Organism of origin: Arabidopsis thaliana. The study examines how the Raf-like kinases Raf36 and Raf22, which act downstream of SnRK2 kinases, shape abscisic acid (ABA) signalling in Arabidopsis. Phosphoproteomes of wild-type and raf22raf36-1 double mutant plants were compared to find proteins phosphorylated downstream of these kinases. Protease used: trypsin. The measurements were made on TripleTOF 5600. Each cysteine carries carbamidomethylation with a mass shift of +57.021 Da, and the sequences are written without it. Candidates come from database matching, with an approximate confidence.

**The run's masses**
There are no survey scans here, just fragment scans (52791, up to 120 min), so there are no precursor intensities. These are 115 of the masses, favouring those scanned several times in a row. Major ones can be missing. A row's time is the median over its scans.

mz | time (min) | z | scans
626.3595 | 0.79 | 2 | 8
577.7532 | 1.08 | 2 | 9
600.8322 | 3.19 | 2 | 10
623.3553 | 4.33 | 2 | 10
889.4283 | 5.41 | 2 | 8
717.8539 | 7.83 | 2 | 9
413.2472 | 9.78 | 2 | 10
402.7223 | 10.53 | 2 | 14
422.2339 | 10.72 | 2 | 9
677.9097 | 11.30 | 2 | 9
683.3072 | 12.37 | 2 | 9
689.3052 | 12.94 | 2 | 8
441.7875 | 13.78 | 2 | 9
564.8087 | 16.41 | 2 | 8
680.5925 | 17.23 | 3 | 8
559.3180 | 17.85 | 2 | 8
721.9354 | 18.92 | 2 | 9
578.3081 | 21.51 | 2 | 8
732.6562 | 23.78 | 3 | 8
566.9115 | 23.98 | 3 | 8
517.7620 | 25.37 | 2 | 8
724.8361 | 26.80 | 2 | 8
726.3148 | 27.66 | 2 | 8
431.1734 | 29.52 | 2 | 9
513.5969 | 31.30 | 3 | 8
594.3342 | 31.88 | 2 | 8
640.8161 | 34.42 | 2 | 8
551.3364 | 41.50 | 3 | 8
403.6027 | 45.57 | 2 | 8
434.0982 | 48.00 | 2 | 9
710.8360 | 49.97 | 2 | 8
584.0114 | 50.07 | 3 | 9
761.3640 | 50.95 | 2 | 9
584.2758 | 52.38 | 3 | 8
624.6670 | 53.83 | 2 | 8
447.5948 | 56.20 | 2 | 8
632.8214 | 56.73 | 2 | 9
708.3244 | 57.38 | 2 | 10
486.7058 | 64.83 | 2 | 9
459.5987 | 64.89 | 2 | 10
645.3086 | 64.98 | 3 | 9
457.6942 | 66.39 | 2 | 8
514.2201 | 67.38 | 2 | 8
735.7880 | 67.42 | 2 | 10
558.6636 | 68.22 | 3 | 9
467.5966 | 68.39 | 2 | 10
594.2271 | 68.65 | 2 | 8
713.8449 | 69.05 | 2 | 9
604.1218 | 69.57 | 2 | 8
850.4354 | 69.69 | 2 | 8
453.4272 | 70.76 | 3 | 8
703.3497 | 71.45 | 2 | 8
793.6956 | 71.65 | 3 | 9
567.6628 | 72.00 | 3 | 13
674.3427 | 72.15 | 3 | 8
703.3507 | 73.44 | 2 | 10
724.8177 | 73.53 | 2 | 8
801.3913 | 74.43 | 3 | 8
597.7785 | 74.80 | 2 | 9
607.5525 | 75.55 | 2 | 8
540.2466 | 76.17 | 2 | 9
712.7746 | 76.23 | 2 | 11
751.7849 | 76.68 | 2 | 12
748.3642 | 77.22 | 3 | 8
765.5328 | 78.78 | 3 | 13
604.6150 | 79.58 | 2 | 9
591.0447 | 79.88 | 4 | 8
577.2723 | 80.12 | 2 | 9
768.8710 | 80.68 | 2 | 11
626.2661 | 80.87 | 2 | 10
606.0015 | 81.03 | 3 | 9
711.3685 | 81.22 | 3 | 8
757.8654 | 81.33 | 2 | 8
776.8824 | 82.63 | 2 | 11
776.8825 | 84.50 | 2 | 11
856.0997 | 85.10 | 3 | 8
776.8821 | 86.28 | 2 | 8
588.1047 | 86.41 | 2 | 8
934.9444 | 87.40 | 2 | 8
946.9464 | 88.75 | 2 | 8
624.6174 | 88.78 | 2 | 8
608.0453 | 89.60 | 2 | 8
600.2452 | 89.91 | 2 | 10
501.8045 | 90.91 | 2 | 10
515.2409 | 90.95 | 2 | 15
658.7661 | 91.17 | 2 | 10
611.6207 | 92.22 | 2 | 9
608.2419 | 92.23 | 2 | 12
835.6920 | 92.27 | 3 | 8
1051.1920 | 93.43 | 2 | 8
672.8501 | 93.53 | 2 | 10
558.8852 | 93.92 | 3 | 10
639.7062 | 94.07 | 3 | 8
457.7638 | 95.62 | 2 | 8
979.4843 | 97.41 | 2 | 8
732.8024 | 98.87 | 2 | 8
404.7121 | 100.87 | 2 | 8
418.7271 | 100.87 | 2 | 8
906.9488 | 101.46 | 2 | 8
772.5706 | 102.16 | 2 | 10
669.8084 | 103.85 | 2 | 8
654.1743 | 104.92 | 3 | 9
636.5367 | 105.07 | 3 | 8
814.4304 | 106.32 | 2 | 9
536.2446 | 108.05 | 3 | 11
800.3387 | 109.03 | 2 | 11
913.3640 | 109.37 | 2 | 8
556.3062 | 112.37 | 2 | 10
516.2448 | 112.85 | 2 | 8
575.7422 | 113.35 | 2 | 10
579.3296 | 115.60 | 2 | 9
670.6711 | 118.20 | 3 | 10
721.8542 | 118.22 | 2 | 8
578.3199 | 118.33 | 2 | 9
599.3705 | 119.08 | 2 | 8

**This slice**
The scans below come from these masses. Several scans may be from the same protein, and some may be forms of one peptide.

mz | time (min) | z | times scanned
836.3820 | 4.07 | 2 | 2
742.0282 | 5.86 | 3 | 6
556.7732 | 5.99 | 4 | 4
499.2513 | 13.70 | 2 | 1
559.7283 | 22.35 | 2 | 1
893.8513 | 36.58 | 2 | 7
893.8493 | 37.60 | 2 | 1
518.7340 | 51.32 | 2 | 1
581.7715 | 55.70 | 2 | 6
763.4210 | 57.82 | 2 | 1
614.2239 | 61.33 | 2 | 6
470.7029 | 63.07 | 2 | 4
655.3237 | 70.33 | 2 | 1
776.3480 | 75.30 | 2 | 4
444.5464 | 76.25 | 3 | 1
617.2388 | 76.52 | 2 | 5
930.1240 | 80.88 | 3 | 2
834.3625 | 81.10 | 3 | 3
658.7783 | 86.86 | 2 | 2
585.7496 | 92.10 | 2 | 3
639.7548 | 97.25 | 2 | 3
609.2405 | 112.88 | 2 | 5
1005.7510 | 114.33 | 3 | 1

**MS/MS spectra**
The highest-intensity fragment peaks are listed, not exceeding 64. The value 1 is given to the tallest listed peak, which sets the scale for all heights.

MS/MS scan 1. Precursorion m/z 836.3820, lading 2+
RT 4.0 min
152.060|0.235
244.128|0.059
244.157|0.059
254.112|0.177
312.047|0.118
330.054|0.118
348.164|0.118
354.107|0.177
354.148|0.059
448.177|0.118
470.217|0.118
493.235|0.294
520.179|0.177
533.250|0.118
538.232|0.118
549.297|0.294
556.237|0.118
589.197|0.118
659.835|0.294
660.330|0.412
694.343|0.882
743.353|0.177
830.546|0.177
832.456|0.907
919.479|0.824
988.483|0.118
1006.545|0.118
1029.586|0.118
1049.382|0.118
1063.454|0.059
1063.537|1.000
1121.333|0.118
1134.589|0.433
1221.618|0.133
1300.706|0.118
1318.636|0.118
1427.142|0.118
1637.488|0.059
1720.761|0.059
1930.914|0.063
Ions assigned: y5 at 549.297 | y8 at 832.456 | y9 at 919.479 | y11 at 1063.537 | y12 at 1134.589 | y13 at 1221.618 | y14 at 1318.636 | y14(2+) at 659.835 | b3 at 354.107 | y15-H3PO4(2+) at 694.343 | b5-H2O at 520.179
Candidate peptides:
1. VSS(ph)PSAGSSPSVSSSIR: strong, 95%

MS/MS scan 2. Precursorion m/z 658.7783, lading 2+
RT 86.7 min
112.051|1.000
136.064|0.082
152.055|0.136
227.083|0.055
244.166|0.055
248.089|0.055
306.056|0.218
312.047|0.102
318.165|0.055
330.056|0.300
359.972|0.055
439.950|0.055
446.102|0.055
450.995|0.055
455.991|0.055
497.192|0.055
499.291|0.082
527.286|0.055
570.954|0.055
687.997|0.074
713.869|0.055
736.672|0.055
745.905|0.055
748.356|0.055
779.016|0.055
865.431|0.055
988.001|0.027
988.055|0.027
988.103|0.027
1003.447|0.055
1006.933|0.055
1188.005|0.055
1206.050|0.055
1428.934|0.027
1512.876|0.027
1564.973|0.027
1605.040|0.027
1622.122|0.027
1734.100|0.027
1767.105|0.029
Ions assigned: nothing assigned
Candidate peptides: none found

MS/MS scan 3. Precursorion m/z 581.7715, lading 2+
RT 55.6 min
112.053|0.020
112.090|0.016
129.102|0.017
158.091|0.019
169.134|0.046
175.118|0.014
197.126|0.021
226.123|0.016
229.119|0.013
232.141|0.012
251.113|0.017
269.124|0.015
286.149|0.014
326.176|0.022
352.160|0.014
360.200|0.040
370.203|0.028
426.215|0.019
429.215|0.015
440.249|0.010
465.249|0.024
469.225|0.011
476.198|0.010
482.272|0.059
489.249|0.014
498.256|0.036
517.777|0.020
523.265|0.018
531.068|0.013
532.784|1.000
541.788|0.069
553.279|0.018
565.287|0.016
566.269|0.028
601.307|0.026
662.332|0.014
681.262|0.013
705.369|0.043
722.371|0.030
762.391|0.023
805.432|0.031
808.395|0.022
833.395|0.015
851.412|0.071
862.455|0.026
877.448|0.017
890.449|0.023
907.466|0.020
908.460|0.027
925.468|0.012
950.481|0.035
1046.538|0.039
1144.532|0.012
Ions assigned: y1 at 175.118 | y2 at 232.141 | y4 at 360.200 | y7 at 681.262 | b2 at 197.126 | b3 at 326.176 | b4 at 482.272 | y1-NH3 at 158.091 | y3-NH3 at 286.149 | y5-H3PO4 at 429.215 | y8-H3PO4(2+) at 370.203 | b4-NH3 at 465.249 | b7-H3PO4 at 705.369 | b8-H3PO4 at 762.391 | b10-H3PO4 at 890.449 | a2 at 169.134 | prec-H3PO4(2+) at 532.784 | internal-VE at 229.119
Candidate peptides:
1. PVERPGS(ph)GAGR: very strong, 99%

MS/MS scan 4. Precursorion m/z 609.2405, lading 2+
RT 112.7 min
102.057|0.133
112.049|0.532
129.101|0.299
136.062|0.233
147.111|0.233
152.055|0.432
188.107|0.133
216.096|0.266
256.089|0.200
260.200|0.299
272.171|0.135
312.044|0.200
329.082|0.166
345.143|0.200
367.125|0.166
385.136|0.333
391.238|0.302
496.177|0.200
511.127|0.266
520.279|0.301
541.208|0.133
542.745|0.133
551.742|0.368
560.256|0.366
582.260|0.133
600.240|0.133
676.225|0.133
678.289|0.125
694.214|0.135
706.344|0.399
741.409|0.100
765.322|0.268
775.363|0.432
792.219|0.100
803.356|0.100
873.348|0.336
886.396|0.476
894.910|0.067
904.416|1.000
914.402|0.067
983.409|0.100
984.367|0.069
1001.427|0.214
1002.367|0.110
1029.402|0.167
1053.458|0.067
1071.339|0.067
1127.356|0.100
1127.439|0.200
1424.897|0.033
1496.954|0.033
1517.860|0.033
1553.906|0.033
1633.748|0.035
Ions assigned: y1 at 147.111 | y2 at 260.200 | y3 at 391.238 | y4 at 520.279 | y6 at 706.344 | y7 at 873.348 | y8 at 1002.367 | b2 at 216.096 | b3 at 345.143 | y1-H2O at 129.101 | y7-H3PO4 at 775.363 | y8-H3PO4 at 904.416 | y8-H2O at 984.367 | prec-H3PO4(2+) at 560.256 | prec-H2O(2+) at 600.240 | imm. E at 102.057
Candidate peptides:
1. TNES(ph)GEEMLK: very strong, 99%

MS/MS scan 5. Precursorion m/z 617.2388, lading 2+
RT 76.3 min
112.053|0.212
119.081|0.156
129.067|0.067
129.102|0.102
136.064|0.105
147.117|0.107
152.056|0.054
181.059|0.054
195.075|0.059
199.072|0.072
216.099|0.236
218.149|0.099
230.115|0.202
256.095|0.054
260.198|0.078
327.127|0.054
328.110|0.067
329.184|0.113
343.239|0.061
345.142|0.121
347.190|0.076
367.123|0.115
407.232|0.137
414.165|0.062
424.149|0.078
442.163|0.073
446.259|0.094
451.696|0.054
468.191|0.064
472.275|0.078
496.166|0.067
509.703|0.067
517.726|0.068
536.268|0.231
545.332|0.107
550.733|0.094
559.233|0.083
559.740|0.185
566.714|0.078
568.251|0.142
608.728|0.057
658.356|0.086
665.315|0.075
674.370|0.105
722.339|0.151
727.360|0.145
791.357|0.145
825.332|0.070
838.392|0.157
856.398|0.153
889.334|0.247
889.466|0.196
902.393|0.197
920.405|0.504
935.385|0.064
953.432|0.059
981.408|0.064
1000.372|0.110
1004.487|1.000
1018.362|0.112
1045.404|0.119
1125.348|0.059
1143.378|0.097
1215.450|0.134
Compared with scan 4, the neutral mass is about 16.00 Da heavier. Shared peaks include scan 4's b2, b3 and y2. Moved by the same mass: scan 4's y3 to 407.232, y4 to 536.268, y6 to 722.339, y7 to 889.334, y8 to 1018.362.
Ions assigned: y2 at 260.198 | y3 at 407.232 | y4 at 536.268 | y5 at 665.315 | y6 at 722.339 | y7 at 889.334 | y8 at 1018.362 | y8(2+) at 509.703 | y9(2+) at 566.714 | b2 at 216.099 | b3 at 345.142 | y1-H2O at 129.102 | y4-CH4SO at 472.275 | y7-H3PO4 at 791.357 | y8-H3PO4 at 920.405 | y8-H2O at 1000.372 | y9-H3PO4(2+) at 517.726 | b2-NH3 at 199.072 | b3-H2O at 327.127 | b3-NH3 at 328.110 | b4-H3PO4 at 414.165 | prec-H3PO4(2+) at 568.251 | prec-NH3(2+) at 608.728
Candidate peptides:
1. TNES(ph)GEEM(ox)LK: very strong, 99%

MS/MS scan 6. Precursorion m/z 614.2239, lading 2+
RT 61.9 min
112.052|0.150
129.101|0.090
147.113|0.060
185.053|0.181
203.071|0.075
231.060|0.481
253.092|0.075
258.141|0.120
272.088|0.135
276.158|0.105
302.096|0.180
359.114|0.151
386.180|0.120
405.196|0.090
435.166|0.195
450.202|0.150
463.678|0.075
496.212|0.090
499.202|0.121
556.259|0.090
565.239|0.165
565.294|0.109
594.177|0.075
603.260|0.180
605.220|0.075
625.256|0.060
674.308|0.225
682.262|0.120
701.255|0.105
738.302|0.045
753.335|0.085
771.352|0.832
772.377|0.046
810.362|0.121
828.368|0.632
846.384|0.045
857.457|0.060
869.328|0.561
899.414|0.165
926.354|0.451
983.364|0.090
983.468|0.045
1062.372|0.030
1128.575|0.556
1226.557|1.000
Ions assigned: y1 at 147.113 | y2 at 276.158 | y3 at 405.196 | y7 at 869.328 | y7(2+) at 435.166 | y8 at 926.354 | y8(2+) at 463.678 | y9(2+) at 499.202 | b2 at 231.060 | b3 at 302.096 | b4 at 359.114 | y1-H2O at 129.101 | y2-H2O at 258.141 | y5-H3PO4 at 603.260 | y6-H3PO4 at 674.308 | y7-H3PO4 at 771.352 | y7-H3PO4(2+) at 386.180 | y8-H3PO4 at 828.368 | y9-H3PO4 at 899.414 | y9-H3PO4(2+) at 450.202 | b10-H3PO4 at 983.364 | prec-H3PO4(2+) at 565.239 | prec-H2O(2+) at 605.220 | internal-PAS(ph)EE at 594.177
Candidate peptides:
1. DDAGPAS(ph)EEEK: very strong, 99%

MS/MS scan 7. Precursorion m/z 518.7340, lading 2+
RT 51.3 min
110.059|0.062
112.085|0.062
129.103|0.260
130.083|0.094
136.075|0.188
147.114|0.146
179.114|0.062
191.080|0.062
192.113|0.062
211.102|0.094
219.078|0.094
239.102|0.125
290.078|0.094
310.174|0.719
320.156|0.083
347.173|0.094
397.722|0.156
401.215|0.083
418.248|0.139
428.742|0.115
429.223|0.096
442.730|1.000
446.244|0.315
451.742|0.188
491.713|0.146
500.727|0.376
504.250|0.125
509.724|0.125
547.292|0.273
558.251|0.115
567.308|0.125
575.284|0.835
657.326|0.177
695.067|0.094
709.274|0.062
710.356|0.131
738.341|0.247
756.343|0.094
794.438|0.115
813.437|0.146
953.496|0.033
Ions assigned: nothing assigned
Candidate peptides: not identified

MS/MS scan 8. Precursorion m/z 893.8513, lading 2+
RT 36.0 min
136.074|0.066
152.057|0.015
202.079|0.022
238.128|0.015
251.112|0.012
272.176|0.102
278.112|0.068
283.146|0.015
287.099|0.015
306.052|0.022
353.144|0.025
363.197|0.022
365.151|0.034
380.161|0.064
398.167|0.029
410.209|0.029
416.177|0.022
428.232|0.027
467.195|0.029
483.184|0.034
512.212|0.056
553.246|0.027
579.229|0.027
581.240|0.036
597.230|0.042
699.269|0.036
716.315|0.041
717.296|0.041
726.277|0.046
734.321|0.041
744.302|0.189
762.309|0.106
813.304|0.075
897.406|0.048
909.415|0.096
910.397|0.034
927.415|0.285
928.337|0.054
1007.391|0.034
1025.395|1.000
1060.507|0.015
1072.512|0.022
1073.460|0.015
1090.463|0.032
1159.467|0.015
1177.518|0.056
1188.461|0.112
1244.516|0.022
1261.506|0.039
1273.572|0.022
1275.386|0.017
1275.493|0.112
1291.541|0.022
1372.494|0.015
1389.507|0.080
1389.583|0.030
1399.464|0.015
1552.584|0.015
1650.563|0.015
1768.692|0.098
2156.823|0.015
Ions assigned: y2 at 272.176 | y6 at 726.277 | y7 at 813.304 | y8 at 928.337 | y9 at 1025.395 | y10 at 1188.461 | y11 at 1275.493 | y12 at 1389.507 | y13 at 1552.584 | b3 at 398.167 | b4 at 512.212 | b6 at 762.309 | b11 at 1261.506 | y4-H3PO4 at 428.232 | y9-H3PO4 at 927.415 | y9-H2O at 1007.391 | y10-H3PO4 at 1090.463 | y11-H3PO4 at 1177.518 | y12-H3PO4 at 1291.541 | y12-NH3 at 1372.494 | b3-H2O at 380.161 | b5-H2O at 581.240 | b6-H2O at 744.302 | internal-YN at 278.112 | imm. Y at 136.074
Candidate peptides:
1. FSYNSYPDSAESS(ph)PR: strong, 85%
2. FSYNSYPDSAES(ph)SPR: very weak, 15%

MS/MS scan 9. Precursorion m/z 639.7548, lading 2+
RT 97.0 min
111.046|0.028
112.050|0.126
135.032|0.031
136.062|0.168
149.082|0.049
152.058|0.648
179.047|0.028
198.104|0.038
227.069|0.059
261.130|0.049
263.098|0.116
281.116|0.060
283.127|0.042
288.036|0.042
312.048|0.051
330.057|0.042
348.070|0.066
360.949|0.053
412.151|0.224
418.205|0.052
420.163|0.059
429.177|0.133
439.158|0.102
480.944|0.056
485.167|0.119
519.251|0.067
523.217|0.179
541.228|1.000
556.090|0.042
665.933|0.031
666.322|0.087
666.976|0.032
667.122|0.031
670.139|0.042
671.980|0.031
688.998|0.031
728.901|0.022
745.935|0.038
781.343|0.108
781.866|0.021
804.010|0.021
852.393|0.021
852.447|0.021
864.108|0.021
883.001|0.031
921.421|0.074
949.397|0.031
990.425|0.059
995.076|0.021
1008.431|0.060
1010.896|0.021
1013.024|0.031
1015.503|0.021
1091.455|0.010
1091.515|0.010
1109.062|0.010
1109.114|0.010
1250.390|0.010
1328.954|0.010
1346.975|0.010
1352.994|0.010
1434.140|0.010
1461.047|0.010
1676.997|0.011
Ions assigned: y3 at 418.205 | y4 at 519.251 | y5 at 666.322 | y6 at 781.343 | y7 at 852.393 | y8-H3PO4 at 921.421 | y9-H3PO4 at 1008.431
Candidate peptides:
1. ATSS(ph)ADFTENR: moderate, 70%
2. ATS(ph)SADFTENR: very weak, 15%

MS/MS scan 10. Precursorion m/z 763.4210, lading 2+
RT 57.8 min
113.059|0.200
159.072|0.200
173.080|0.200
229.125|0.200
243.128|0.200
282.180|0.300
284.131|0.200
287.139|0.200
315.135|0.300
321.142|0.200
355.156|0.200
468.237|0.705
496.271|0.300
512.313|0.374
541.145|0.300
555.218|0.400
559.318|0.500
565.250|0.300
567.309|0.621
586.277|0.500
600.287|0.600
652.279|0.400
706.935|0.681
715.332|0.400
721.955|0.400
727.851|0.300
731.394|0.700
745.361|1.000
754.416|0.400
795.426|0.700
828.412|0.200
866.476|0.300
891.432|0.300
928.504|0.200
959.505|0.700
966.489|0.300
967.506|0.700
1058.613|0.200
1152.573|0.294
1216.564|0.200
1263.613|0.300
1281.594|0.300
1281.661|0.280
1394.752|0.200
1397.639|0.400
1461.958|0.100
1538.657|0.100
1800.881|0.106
Ions assigned: nothing assigned
Candidate peptides: no peptide assigned

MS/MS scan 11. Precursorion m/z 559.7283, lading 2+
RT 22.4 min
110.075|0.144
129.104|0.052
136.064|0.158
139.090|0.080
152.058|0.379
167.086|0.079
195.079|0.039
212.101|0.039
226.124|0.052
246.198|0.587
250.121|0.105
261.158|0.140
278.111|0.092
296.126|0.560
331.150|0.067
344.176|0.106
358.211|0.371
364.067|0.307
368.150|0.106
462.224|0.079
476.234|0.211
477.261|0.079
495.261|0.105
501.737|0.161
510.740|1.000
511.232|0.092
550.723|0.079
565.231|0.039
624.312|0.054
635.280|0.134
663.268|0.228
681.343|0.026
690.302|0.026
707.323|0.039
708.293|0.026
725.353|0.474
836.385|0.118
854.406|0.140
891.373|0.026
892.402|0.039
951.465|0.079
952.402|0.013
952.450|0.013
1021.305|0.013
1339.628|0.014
Ions assigned: y2 at 261.158 | y3 at 358.211 | y5 at 624.312 | y6 at 725.353 | y7 at 854.406 | y8 at 951.465 | y8(2+) at 476.234 | y1-H2O at 129.104 | y4-H2O at 477.261 | y7-H2O at 836.385 | b3-H3PO4 at 296.126 | b6-H3PO4 at 663.268 | prec-H3PO4(2+) at 510.740 | prec-H2O(2+) at 550.723 | imm. H at 110.075
Candidate peptides:
1. S(ph)PETEHPNK: very strong, 99%

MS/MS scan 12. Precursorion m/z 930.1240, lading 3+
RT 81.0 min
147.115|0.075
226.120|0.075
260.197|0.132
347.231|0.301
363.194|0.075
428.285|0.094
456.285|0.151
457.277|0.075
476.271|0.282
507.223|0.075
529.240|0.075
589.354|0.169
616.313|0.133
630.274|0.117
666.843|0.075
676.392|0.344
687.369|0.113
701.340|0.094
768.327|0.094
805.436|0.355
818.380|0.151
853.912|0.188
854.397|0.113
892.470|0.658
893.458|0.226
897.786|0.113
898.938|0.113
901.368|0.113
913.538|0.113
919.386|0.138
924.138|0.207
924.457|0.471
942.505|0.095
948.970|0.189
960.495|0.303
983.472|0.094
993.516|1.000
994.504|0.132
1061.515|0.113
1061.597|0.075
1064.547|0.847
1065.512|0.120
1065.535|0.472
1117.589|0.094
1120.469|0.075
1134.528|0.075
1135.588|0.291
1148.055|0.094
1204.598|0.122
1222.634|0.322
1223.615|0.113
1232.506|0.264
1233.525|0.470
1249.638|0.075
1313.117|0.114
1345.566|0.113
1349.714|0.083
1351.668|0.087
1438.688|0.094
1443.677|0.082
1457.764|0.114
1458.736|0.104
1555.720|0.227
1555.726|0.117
Ions assigned: y1 at 147.115 | y2 at 260.197 | y3 at 347.231 | y4 at 476.271 | y5 at 589.354 | y6 at 676.392 | y7 at 805.436 | y8 at 892.470 | y9 at 993.516 | y10 at 1064.547 | y11 at 1135.588 | y12 at 1222.634 | y13 at 1351.668 | y14 at 1438.688 | y25(2+) at 1223.615 | b5 at 456.285 | b8 at 687.369 | b11 at 960.495 | b14 at 1249.638 | y11-H2O at 1117.589 | y12-H2O at 1204.598 | b3-H2O at 226.120 | b11-H2O at 942.505 | prec-H2O(3+) at 924.138 | prec-NH3(3+) at 924.457
Candidate peptides:
1. VGSVLGSSSSVTSTTSESAATSESIESLK: very strong, 99%

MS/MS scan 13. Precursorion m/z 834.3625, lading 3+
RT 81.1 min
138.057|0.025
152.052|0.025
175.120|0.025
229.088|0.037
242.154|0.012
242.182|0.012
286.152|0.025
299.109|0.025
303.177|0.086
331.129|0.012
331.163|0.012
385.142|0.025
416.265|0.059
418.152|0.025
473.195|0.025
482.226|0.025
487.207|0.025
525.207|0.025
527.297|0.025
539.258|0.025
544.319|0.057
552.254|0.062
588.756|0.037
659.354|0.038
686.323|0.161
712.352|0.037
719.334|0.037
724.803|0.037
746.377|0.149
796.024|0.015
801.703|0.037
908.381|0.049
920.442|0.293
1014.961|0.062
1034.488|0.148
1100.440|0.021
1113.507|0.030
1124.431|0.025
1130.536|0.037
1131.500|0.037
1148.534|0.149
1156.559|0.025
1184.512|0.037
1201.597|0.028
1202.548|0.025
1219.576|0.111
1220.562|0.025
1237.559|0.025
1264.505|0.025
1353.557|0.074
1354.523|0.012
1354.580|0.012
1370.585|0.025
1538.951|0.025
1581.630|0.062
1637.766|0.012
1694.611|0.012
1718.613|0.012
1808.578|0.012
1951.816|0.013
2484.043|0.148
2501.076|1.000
Ions assigned: y1 at 175.120 | y2 at 303.177 | y3 at 416.265 | y4 at 544.319 | y5 at 659.354 | y6 at 746.377 | y8 at 920.442 | y9 at 1034.488 | y10 at 1148.534 | y11 at 1219.576 | y17(2+) at 908.381 | b5 at 473.195 | b7 at 686.323 | b11 at 1124.431 | b14 at 1353.557 | b16 at 1581.630 | y2-NH3 at 286.152 | y4-NH3 at 527.297 | y10-H2O at 1130.536 | y10-NH3 at 1131.500 | y11-NH3 at 1202.548 | b12-H3PO4 at 1113.507 | b13-H3PO4 at 1184.512 | b13-H2O at 1264.505 | prec-H3PO4(3+) at 801.703 | prec at 2501.076
Candidate peptides:
1. AGTENGRPS(ph)SSSAANNSSSDQIQR: weak, 40%
2. AGTENGRPSS(ph)SSAANNSSSDQIQR: very weak, 25%
3. AGTENGRPSSS(ph)SAANNSSSDQIQR: very weak, 25%

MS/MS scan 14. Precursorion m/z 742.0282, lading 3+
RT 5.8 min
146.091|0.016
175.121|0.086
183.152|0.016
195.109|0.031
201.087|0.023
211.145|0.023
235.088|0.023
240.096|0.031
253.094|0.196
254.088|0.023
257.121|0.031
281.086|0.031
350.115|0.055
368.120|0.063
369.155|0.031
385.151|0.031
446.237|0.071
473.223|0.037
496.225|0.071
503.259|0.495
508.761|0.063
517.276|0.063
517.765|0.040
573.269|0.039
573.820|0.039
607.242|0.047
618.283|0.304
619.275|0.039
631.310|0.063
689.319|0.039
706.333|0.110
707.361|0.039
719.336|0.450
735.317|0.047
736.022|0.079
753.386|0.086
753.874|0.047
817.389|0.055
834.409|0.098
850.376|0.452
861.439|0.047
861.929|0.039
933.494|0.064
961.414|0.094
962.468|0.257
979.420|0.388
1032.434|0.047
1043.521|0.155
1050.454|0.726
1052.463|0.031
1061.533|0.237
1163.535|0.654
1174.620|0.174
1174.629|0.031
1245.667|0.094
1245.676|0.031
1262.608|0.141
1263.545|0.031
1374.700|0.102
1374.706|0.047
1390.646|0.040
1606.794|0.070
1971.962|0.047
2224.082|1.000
Ions assigned: y1 at 175.121 | y3(2+) at 195.109 | y4 at 446.237 | y5 at 503.259 | y6 at 618.283 | y7 at 719.336 | y8 at 850.376 | y9 at 979.420 | y10 at 1050.454 | y11 at 1163.535 | y12 at 1262.608 | y13 at 1390.646 | y18 at 1971.962 | b2 at 253.094 | b3 at 368.120 | b4 at 496.225 | b7 at 834.409 | b8 at 962.468 | b9 at 1061.533 | b10 at 1174.620 | b11 at 1245.667 | b12 at 1374.700 | b13(2+) at 753.386 | b14 at 1606.794 | y9-H2O at 961.414 | y10-H2O at 1032.434 | y11-H2O(2+) at 573.269 | b3-H2O at 350.115 | b4-NH3(2+) at 240.096 | b6-NH3 at 689.319 | b7-NH3 at 817.389 | b8-NH3(2+) at 473.223 | b9-H2O at 1043.521 | prec-H2O(3+) at 736.022 | prec at 2224.082 | internal-AE at 201.087 | internal-PI at 211.145
Candidate peptides:
1. DHDKPIQQVIAEMTDGGVDR: very strong, 99%

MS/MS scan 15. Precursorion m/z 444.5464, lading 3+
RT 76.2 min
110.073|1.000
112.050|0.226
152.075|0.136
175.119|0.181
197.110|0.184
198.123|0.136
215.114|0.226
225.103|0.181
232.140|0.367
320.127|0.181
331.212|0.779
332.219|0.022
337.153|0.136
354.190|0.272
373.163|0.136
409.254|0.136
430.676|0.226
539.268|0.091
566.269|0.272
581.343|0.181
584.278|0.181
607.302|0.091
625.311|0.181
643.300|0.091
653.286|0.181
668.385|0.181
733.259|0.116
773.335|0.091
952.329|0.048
Ions assigned: y1 at 175.119 | y2 at 232.140 | y3 at 331.212 | y5 at 581.343 | y6 at 668.385 | y2-NH3 at 215.114 | b3-H3PO4 at 354.190 | b5-H3PO4 at 566.269 | b6-H2O at 733.259 | imm. H at 110.073
Candidate peptides:
1. NRT(ph)PDSHLVGR: very strong, 98%

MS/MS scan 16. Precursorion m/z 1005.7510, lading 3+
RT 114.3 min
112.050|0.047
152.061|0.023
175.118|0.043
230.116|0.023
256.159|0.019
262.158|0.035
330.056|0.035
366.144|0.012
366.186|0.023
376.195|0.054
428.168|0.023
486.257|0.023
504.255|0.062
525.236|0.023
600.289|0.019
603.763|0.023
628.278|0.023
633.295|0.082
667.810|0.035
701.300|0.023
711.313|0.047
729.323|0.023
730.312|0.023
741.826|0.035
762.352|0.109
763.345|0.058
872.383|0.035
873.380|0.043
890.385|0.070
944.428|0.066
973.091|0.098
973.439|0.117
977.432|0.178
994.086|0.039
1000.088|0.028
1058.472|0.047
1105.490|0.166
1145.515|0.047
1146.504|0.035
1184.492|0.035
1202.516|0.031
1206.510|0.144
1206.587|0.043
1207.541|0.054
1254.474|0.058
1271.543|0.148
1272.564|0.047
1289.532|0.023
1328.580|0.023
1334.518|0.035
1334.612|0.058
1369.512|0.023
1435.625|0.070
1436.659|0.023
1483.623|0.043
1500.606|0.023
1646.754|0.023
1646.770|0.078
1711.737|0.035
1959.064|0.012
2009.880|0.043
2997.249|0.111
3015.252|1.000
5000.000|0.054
Ions assigned: y1 at 175.118 | y3 at 376.195 | y4 at 504.255 | y5 at 633.295 | y6 at 762.352 | y7 at 890.385 | y8 at 977.432 | y9 at 1105.490 | y10(2+) at 603.763 | y11 at 1334.612 | y11(2+) at 667.810 | y12 at 1435.625 | y14 at 1646.754 | b5 at 628.278 | b6 at 729.323 | b8 at 944.428 | b9 at 1058.472 | b11 at 1202.516 | b12 at 1369.512 | y7-H2O at 872.383 | y7-NH3 at 873.380 | y21-H3PO4(2+) at 1145.515 | b6-H2O at 711.313 | b11-H2O at 1184.492 | b12-H3PO4 at 1271.543 | b14-H3PO4(2+) at 741.826 | b16-H3PO4 at 1711.737 | b24-H3PO4(2+) at 1328.580 | prec-H3PO4(3+) at 973.091 | prec-NH3(3+) at 1000.088 | prec at 3015.252 | internal-TQ at 230.116
Candidate peptides:
1. LDHDFTTNNSGS(ph)PNTQTQSQEEQNSR: strong, 95%

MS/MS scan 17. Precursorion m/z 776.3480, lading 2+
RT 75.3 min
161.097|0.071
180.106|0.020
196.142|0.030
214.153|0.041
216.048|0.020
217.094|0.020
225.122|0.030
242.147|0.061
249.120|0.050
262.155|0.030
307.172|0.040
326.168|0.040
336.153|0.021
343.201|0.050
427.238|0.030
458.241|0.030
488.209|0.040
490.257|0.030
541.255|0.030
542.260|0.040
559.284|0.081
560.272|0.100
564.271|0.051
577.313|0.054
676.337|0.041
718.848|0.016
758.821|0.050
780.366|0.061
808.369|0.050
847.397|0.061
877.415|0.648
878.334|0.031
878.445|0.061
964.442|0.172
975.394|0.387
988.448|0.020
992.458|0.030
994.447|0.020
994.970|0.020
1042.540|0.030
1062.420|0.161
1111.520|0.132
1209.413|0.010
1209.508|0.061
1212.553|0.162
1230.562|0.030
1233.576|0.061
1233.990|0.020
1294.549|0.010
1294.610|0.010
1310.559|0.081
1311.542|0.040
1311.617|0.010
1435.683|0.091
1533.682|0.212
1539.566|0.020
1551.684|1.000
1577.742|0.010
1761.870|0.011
Ions assigned: y2 at 262.155 | y5 at 564.271 | y7 at 878.334 | y8 at 975.394 | y8(2+) at 488.209 | y9 at 1062.420 | y10 at 1209.508 | y11 at 1310.559 | b2 at 242.147 | b3 at 343.201 | b4 at 490.257 | y7-H3PO4 at 780.366 | y8-H3PO4 at 877.415 | y9-H3PO4 at 964.442 | y10-H3PO4 at 1111.520 | y11-H3PO4 at 1212.553 | b2-NH3 at 225.122 | b3-NH3 at 326.168 | b5-H2O at 559.284 | b5-NH3 at 560.272 | a2 at 214.153 | prec at 1551.684
Candidate peptides:
1. QLTFSPS(ph)FSSQSR: moderate, 80%
2. QLTFSPSFSS(ph)QSR: very weak, 5%
3. QLTFSPSFS(ph)SQSR: very weak, 5%

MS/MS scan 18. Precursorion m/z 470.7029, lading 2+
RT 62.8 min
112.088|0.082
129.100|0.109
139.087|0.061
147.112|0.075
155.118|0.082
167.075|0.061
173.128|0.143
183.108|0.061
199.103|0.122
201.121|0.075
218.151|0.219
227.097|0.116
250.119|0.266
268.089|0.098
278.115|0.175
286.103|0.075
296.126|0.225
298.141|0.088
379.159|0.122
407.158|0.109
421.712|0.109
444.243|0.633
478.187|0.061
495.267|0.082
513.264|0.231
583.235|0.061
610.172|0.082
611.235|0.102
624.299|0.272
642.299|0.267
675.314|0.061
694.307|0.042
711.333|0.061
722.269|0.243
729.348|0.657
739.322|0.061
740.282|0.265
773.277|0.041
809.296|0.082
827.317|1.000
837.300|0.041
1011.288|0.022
Ions assigned: y1 at 147.112 | y2 at 218.151 | y4 at 444.243 | y5 at 611.235 | y6 at 740.282 | y7 at 827.317 | b2 at 201.121 | y5-H3PO4 at 513.264 | y6-H3PO4 at 642.299 | y6-H2O at 722.269 | y7-H3PO4 at 729.348 | y7-H2O at 809.296 | a2 at 173.128 | prec-H3PO4(2+) at 421.712 | internal-PEA at 298.141
Candidate peptides:
1. LSES(ph)PEAK: very strong, 99%

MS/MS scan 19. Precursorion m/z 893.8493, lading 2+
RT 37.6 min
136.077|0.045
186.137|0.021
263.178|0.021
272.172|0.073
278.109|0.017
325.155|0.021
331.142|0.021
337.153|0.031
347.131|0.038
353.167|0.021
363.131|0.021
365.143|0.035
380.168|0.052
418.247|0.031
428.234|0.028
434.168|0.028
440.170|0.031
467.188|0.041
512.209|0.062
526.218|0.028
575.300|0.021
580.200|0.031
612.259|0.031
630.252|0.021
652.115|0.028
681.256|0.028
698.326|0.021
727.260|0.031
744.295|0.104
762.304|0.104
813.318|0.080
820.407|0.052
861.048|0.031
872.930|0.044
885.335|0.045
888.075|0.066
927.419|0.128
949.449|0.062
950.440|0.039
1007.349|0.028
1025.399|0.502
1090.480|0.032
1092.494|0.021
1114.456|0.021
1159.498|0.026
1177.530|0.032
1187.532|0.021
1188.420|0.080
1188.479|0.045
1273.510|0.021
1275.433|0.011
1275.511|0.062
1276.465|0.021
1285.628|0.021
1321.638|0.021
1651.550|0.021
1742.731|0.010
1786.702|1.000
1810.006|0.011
Same precursor as scan 8, but 2 min later. Recurring here: scan 8's b4, b6, y2, y7, y9, y10 and y11.
Ions assigned: y2 at 272.172 | y7 at 813.318 | y9 at 1025.399 | y10 at 1188.479 | y11 at 1275.511 | b4 at 512.209 | b6 at 762.304 | y9-H3PO4 at 927.419 | y10-H3PO4 at 1090.480 | y11-H3PO4 at 1177.530 | b6-H2O at 744.295 | b10-H2O at 1114.456 | prec-NH3(2+) at 885.335 | prec at 1786.702 | imm. Y at 136.077
Candidate peptides:
1. FSYNSYPDSAESS(ph)PR: moderate, 70%
2. FSYNSYPDSAES(ph)SPR: very weak, 15%

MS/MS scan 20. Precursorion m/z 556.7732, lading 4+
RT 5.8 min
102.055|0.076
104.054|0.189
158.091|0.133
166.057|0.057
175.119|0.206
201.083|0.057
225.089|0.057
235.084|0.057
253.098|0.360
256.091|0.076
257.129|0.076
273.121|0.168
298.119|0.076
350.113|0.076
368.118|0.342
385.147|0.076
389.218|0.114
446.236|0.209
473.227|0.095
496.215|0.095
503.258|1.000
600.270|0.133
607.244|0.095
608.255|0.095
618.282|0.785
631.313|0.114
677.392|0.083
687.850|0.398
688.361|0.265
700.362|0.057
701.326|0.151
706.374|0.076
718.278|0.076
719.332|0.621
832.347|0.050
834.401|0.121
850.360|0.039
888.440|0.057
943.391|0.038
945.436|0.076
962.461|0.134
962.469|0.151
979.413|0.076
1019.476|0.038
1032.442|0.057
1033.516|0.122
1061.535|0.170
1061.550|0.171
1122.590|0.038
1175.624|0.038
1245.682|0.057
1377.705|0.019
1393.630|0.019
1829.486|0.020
Same neutral mass as scan 14, in a different charge state and at about the same time. Shared peaks include scan 14's b9, y1, y4, y5, y6, y7, y8 and y9.
Ions assigned: y1 at 175.119 | y3 at 389.218 | y4 at 446.236 | y5 at 503.258 | y6 at 618.282 | y7 at 719.332 | y8 at 850.360 | y9 at 979.413 | b2 at 253.098 | b3 at 368.118 | b4 at 496.215 | b7 at 834.401 | b8 at 962.469 | b9 at 1061.535 | b12(2+) at 687.850 | y1-NH3 at 158.091 | y2-NH3 at 273.121 | y6-H2O at 600.270 | y7-H2O at 701.326 | y8-H2O at 832.347 | y10-H2O at 1032.442 | b2-H2O at 235.084 | b3-H2O at 350.113 | b8-NH3 at 945.436 | b8-NH3(2+) at 473.227 | imm. E at 102.055 | imm. M at 104.054
Candidate peptides:
1. DHDKPIQQVIAEMTDGGVDR: very strong, 99%

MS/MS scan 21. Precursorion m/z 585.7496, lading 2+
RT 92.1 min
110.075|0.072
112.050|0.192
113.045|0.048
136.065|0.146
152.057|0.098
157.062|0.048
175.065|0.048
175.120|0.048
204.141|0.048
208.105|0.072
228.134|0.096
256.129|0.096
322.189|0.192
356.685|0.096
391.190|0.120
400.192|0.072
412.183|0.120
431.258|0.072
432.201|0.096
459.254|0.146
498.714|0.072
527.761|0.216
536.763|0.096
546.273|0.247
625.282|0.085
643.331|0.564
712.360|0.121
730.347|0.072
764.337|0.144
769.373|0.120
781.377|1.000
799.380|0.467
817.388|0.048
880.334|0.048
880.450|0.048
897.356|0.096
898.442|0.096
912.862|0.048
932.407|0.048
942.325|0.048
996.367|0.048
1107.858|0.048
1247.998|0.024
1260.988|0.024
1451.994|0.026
Ions assigned: y1 at 175.120 | y2 at 322.189 | y3 at 459.254 | y4 at 546.273 | y5 at 643.331 | y7 at 897.356 | y8(2+) at 498.714 | b9 at 996.367 | y6-H3PO4 at 712.360 | y6-H3PO4(2+) at 356.685 | y7-H3PO4 at 799.380 | y7-NH3 at 880.334 | y7-H3PO4(2+) at 400.192 | y8-H3PO4 at 898.442 | b2-H2O at 157.062 | b3-H2O at 256.129 | prec-H3PO4(2+) at 536.763
Candidate peptides:
1. SSVSS(ph)PSHFR: very strong, 99%

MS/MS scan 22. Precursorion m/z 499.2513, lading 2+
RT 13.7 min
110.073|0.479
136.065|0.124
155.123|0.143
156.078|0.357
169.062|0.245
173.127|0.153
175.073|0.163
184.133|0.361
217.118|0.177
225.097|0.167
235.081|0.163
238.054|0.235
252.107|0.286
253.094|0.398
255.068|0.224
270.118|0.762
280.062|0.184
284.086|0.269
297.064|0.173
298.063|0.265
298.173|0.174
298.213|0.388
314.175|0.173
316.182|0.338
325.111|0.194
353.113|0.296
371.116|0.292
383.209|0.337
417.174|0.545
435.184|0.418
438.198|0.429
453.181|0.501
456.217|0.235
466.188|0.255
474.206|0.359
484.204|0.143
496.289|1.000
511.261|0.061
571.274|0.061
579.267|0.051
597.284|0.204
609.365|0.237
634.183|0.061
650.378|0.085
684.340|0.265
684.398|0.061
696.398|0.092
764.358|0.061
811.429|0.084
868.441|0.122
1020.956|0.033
Ions assigned: y1 at 156.078 | y2 at 270.118 | y3 at 383.209 | y4 at 496.289 | y5 at 609.365 | y6 at 696.398 | y7 at 811.429 | y8 at 868.441 | y2-H2O at 252.107 | y2-NH3 at 253.094 | b2-H2O at 169.062 | b3-H2O at 284.086 | b4-H2O at 371.116 | b5-H2O at 484.204 | b6-H2O at 597.284 | imm. H at 110.073
Candidate peptides:
1. EGDSILINH: very strong, 99%

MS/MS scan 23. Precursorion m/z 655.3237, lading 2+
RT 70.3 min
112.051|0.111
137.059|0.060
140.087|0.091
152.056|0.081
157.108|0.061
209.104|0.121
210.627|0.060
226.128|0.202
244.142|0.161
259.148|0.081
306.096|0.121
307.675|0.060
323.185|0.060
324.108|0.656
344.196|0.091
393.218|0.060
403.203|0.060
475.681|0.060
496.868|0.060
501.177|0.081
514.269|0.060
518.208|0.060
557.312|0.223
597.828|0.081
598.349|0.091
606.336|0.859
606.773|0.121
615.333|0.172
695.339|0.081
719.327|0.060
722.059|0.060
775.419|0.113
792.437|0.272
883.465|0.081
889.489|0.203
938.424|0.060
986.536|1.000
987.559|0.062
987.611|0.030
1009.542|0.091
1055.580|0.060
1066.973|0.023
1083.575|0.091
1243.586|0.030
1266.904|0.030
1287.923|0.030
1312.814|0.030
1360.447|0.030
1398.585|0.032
Ions assigned: y7 at 792.437 | y8 at 889.489 | y9 at 986.536 | b2 at 324.108 | b4 at 518.208 | y1-H2O at 157.108 | y7-NH3 at 775.419 | y10-H3PO4 at 1055.580 | b2-H3PO4 at 226.128 | b2-H2O at 306.096 | b3-H3PO4 at 323.185 | b4-NH3 at 501.177 | b5-H3PO4(2+) at 259.148 | b6-H3PO4(2+) at 307.675 | prec-H3PO4(2+) at 606.336
Candidate peptides:
1. RS(ph)PPPPPPTQR: very strong, 99%

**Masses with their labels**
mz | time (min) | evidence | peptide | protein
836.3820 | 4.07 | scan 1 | VSS(ph)PSAGSSPSVSSSIR | AIR9
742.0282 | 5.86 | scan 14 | DHDKPIQQVIAEMTDGGVDR | ADH1
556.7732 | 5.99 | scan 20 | DHDKPIQQVIAEMTDGGVDR | ADH1
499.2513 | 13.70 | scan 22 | EGDSILINH | SSU1
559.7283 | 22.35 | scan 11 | S(ph)PETEHPNK | CAD9
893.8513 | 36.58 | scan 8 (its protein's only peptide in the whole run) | FSYNSYPDSAESS(ph)PR (site uncertain) | Gb|AAD14519.1 (Q9LXC6) (rests on one peptide)
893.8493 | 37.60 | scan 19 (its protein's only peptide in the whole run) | FSYNSYPDSAESS(ph)PR (site uncertain) | Gb|AAD14519.1 (Q9LXC6) (rests on one peptide)
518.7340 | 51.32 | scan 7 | unknown | -
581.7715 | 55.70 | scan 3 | PVERPGS(ph)GAGR | EIF4B1
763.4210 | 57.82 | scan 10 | unknown | -
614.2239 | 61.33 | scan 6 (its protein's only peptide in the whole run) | DDAGPAS(ph)EEEK | WPP2 (rests on one peptide)
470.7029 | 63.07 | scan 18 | LSES(ph)PEAK | Uncharacterized protein AT4g17720 (O23612)
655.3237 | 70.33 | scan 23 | RS(ph)PPPPPPTQR | Uncharacterized protein (A0A654G3Z0)
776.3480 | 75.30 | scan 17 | QLTFSPS(ph)FSSQSR (site uncertain) | DCAF1
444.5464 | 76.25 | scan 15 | NRT(ph)PDSHLVGR | APUM4
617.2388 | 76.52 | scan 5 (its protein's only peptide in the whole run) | TNES(ph)GEEM(ox)LK | GEBP (rests on one peptide)
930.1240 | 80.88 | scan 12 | VGSVLGSSSSVTSTTSESAATSESIESLK | NAI2
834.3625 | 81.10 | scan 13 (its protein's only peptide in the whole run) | AGTENGRPS(ph)SSSAANNSSSDQIQR (site uncertain) | TPR2 (rests on one peptide)
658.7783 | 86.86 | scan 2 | unknown | -
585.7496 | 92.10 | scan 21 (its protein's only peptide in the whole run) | SSVSS(ph)PSHFR | UKL2 (rests on one peptide)
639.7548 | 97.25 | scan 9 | ATSS(ph)ADFTENR (site uncertain) | non-specific serine/threonine protein kinase (A0A7G2FDB0) (or a close relative)
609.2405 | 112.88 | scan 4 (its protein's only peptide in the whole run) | TNES(ph)GEEMLK | GEBP (rests on one peptide)
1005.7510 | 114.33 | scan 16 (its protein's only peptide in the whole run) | LDHDFTTNNSGS(ph)PNTQTQSQEEQNSR | AHL15 (rests on one peptide)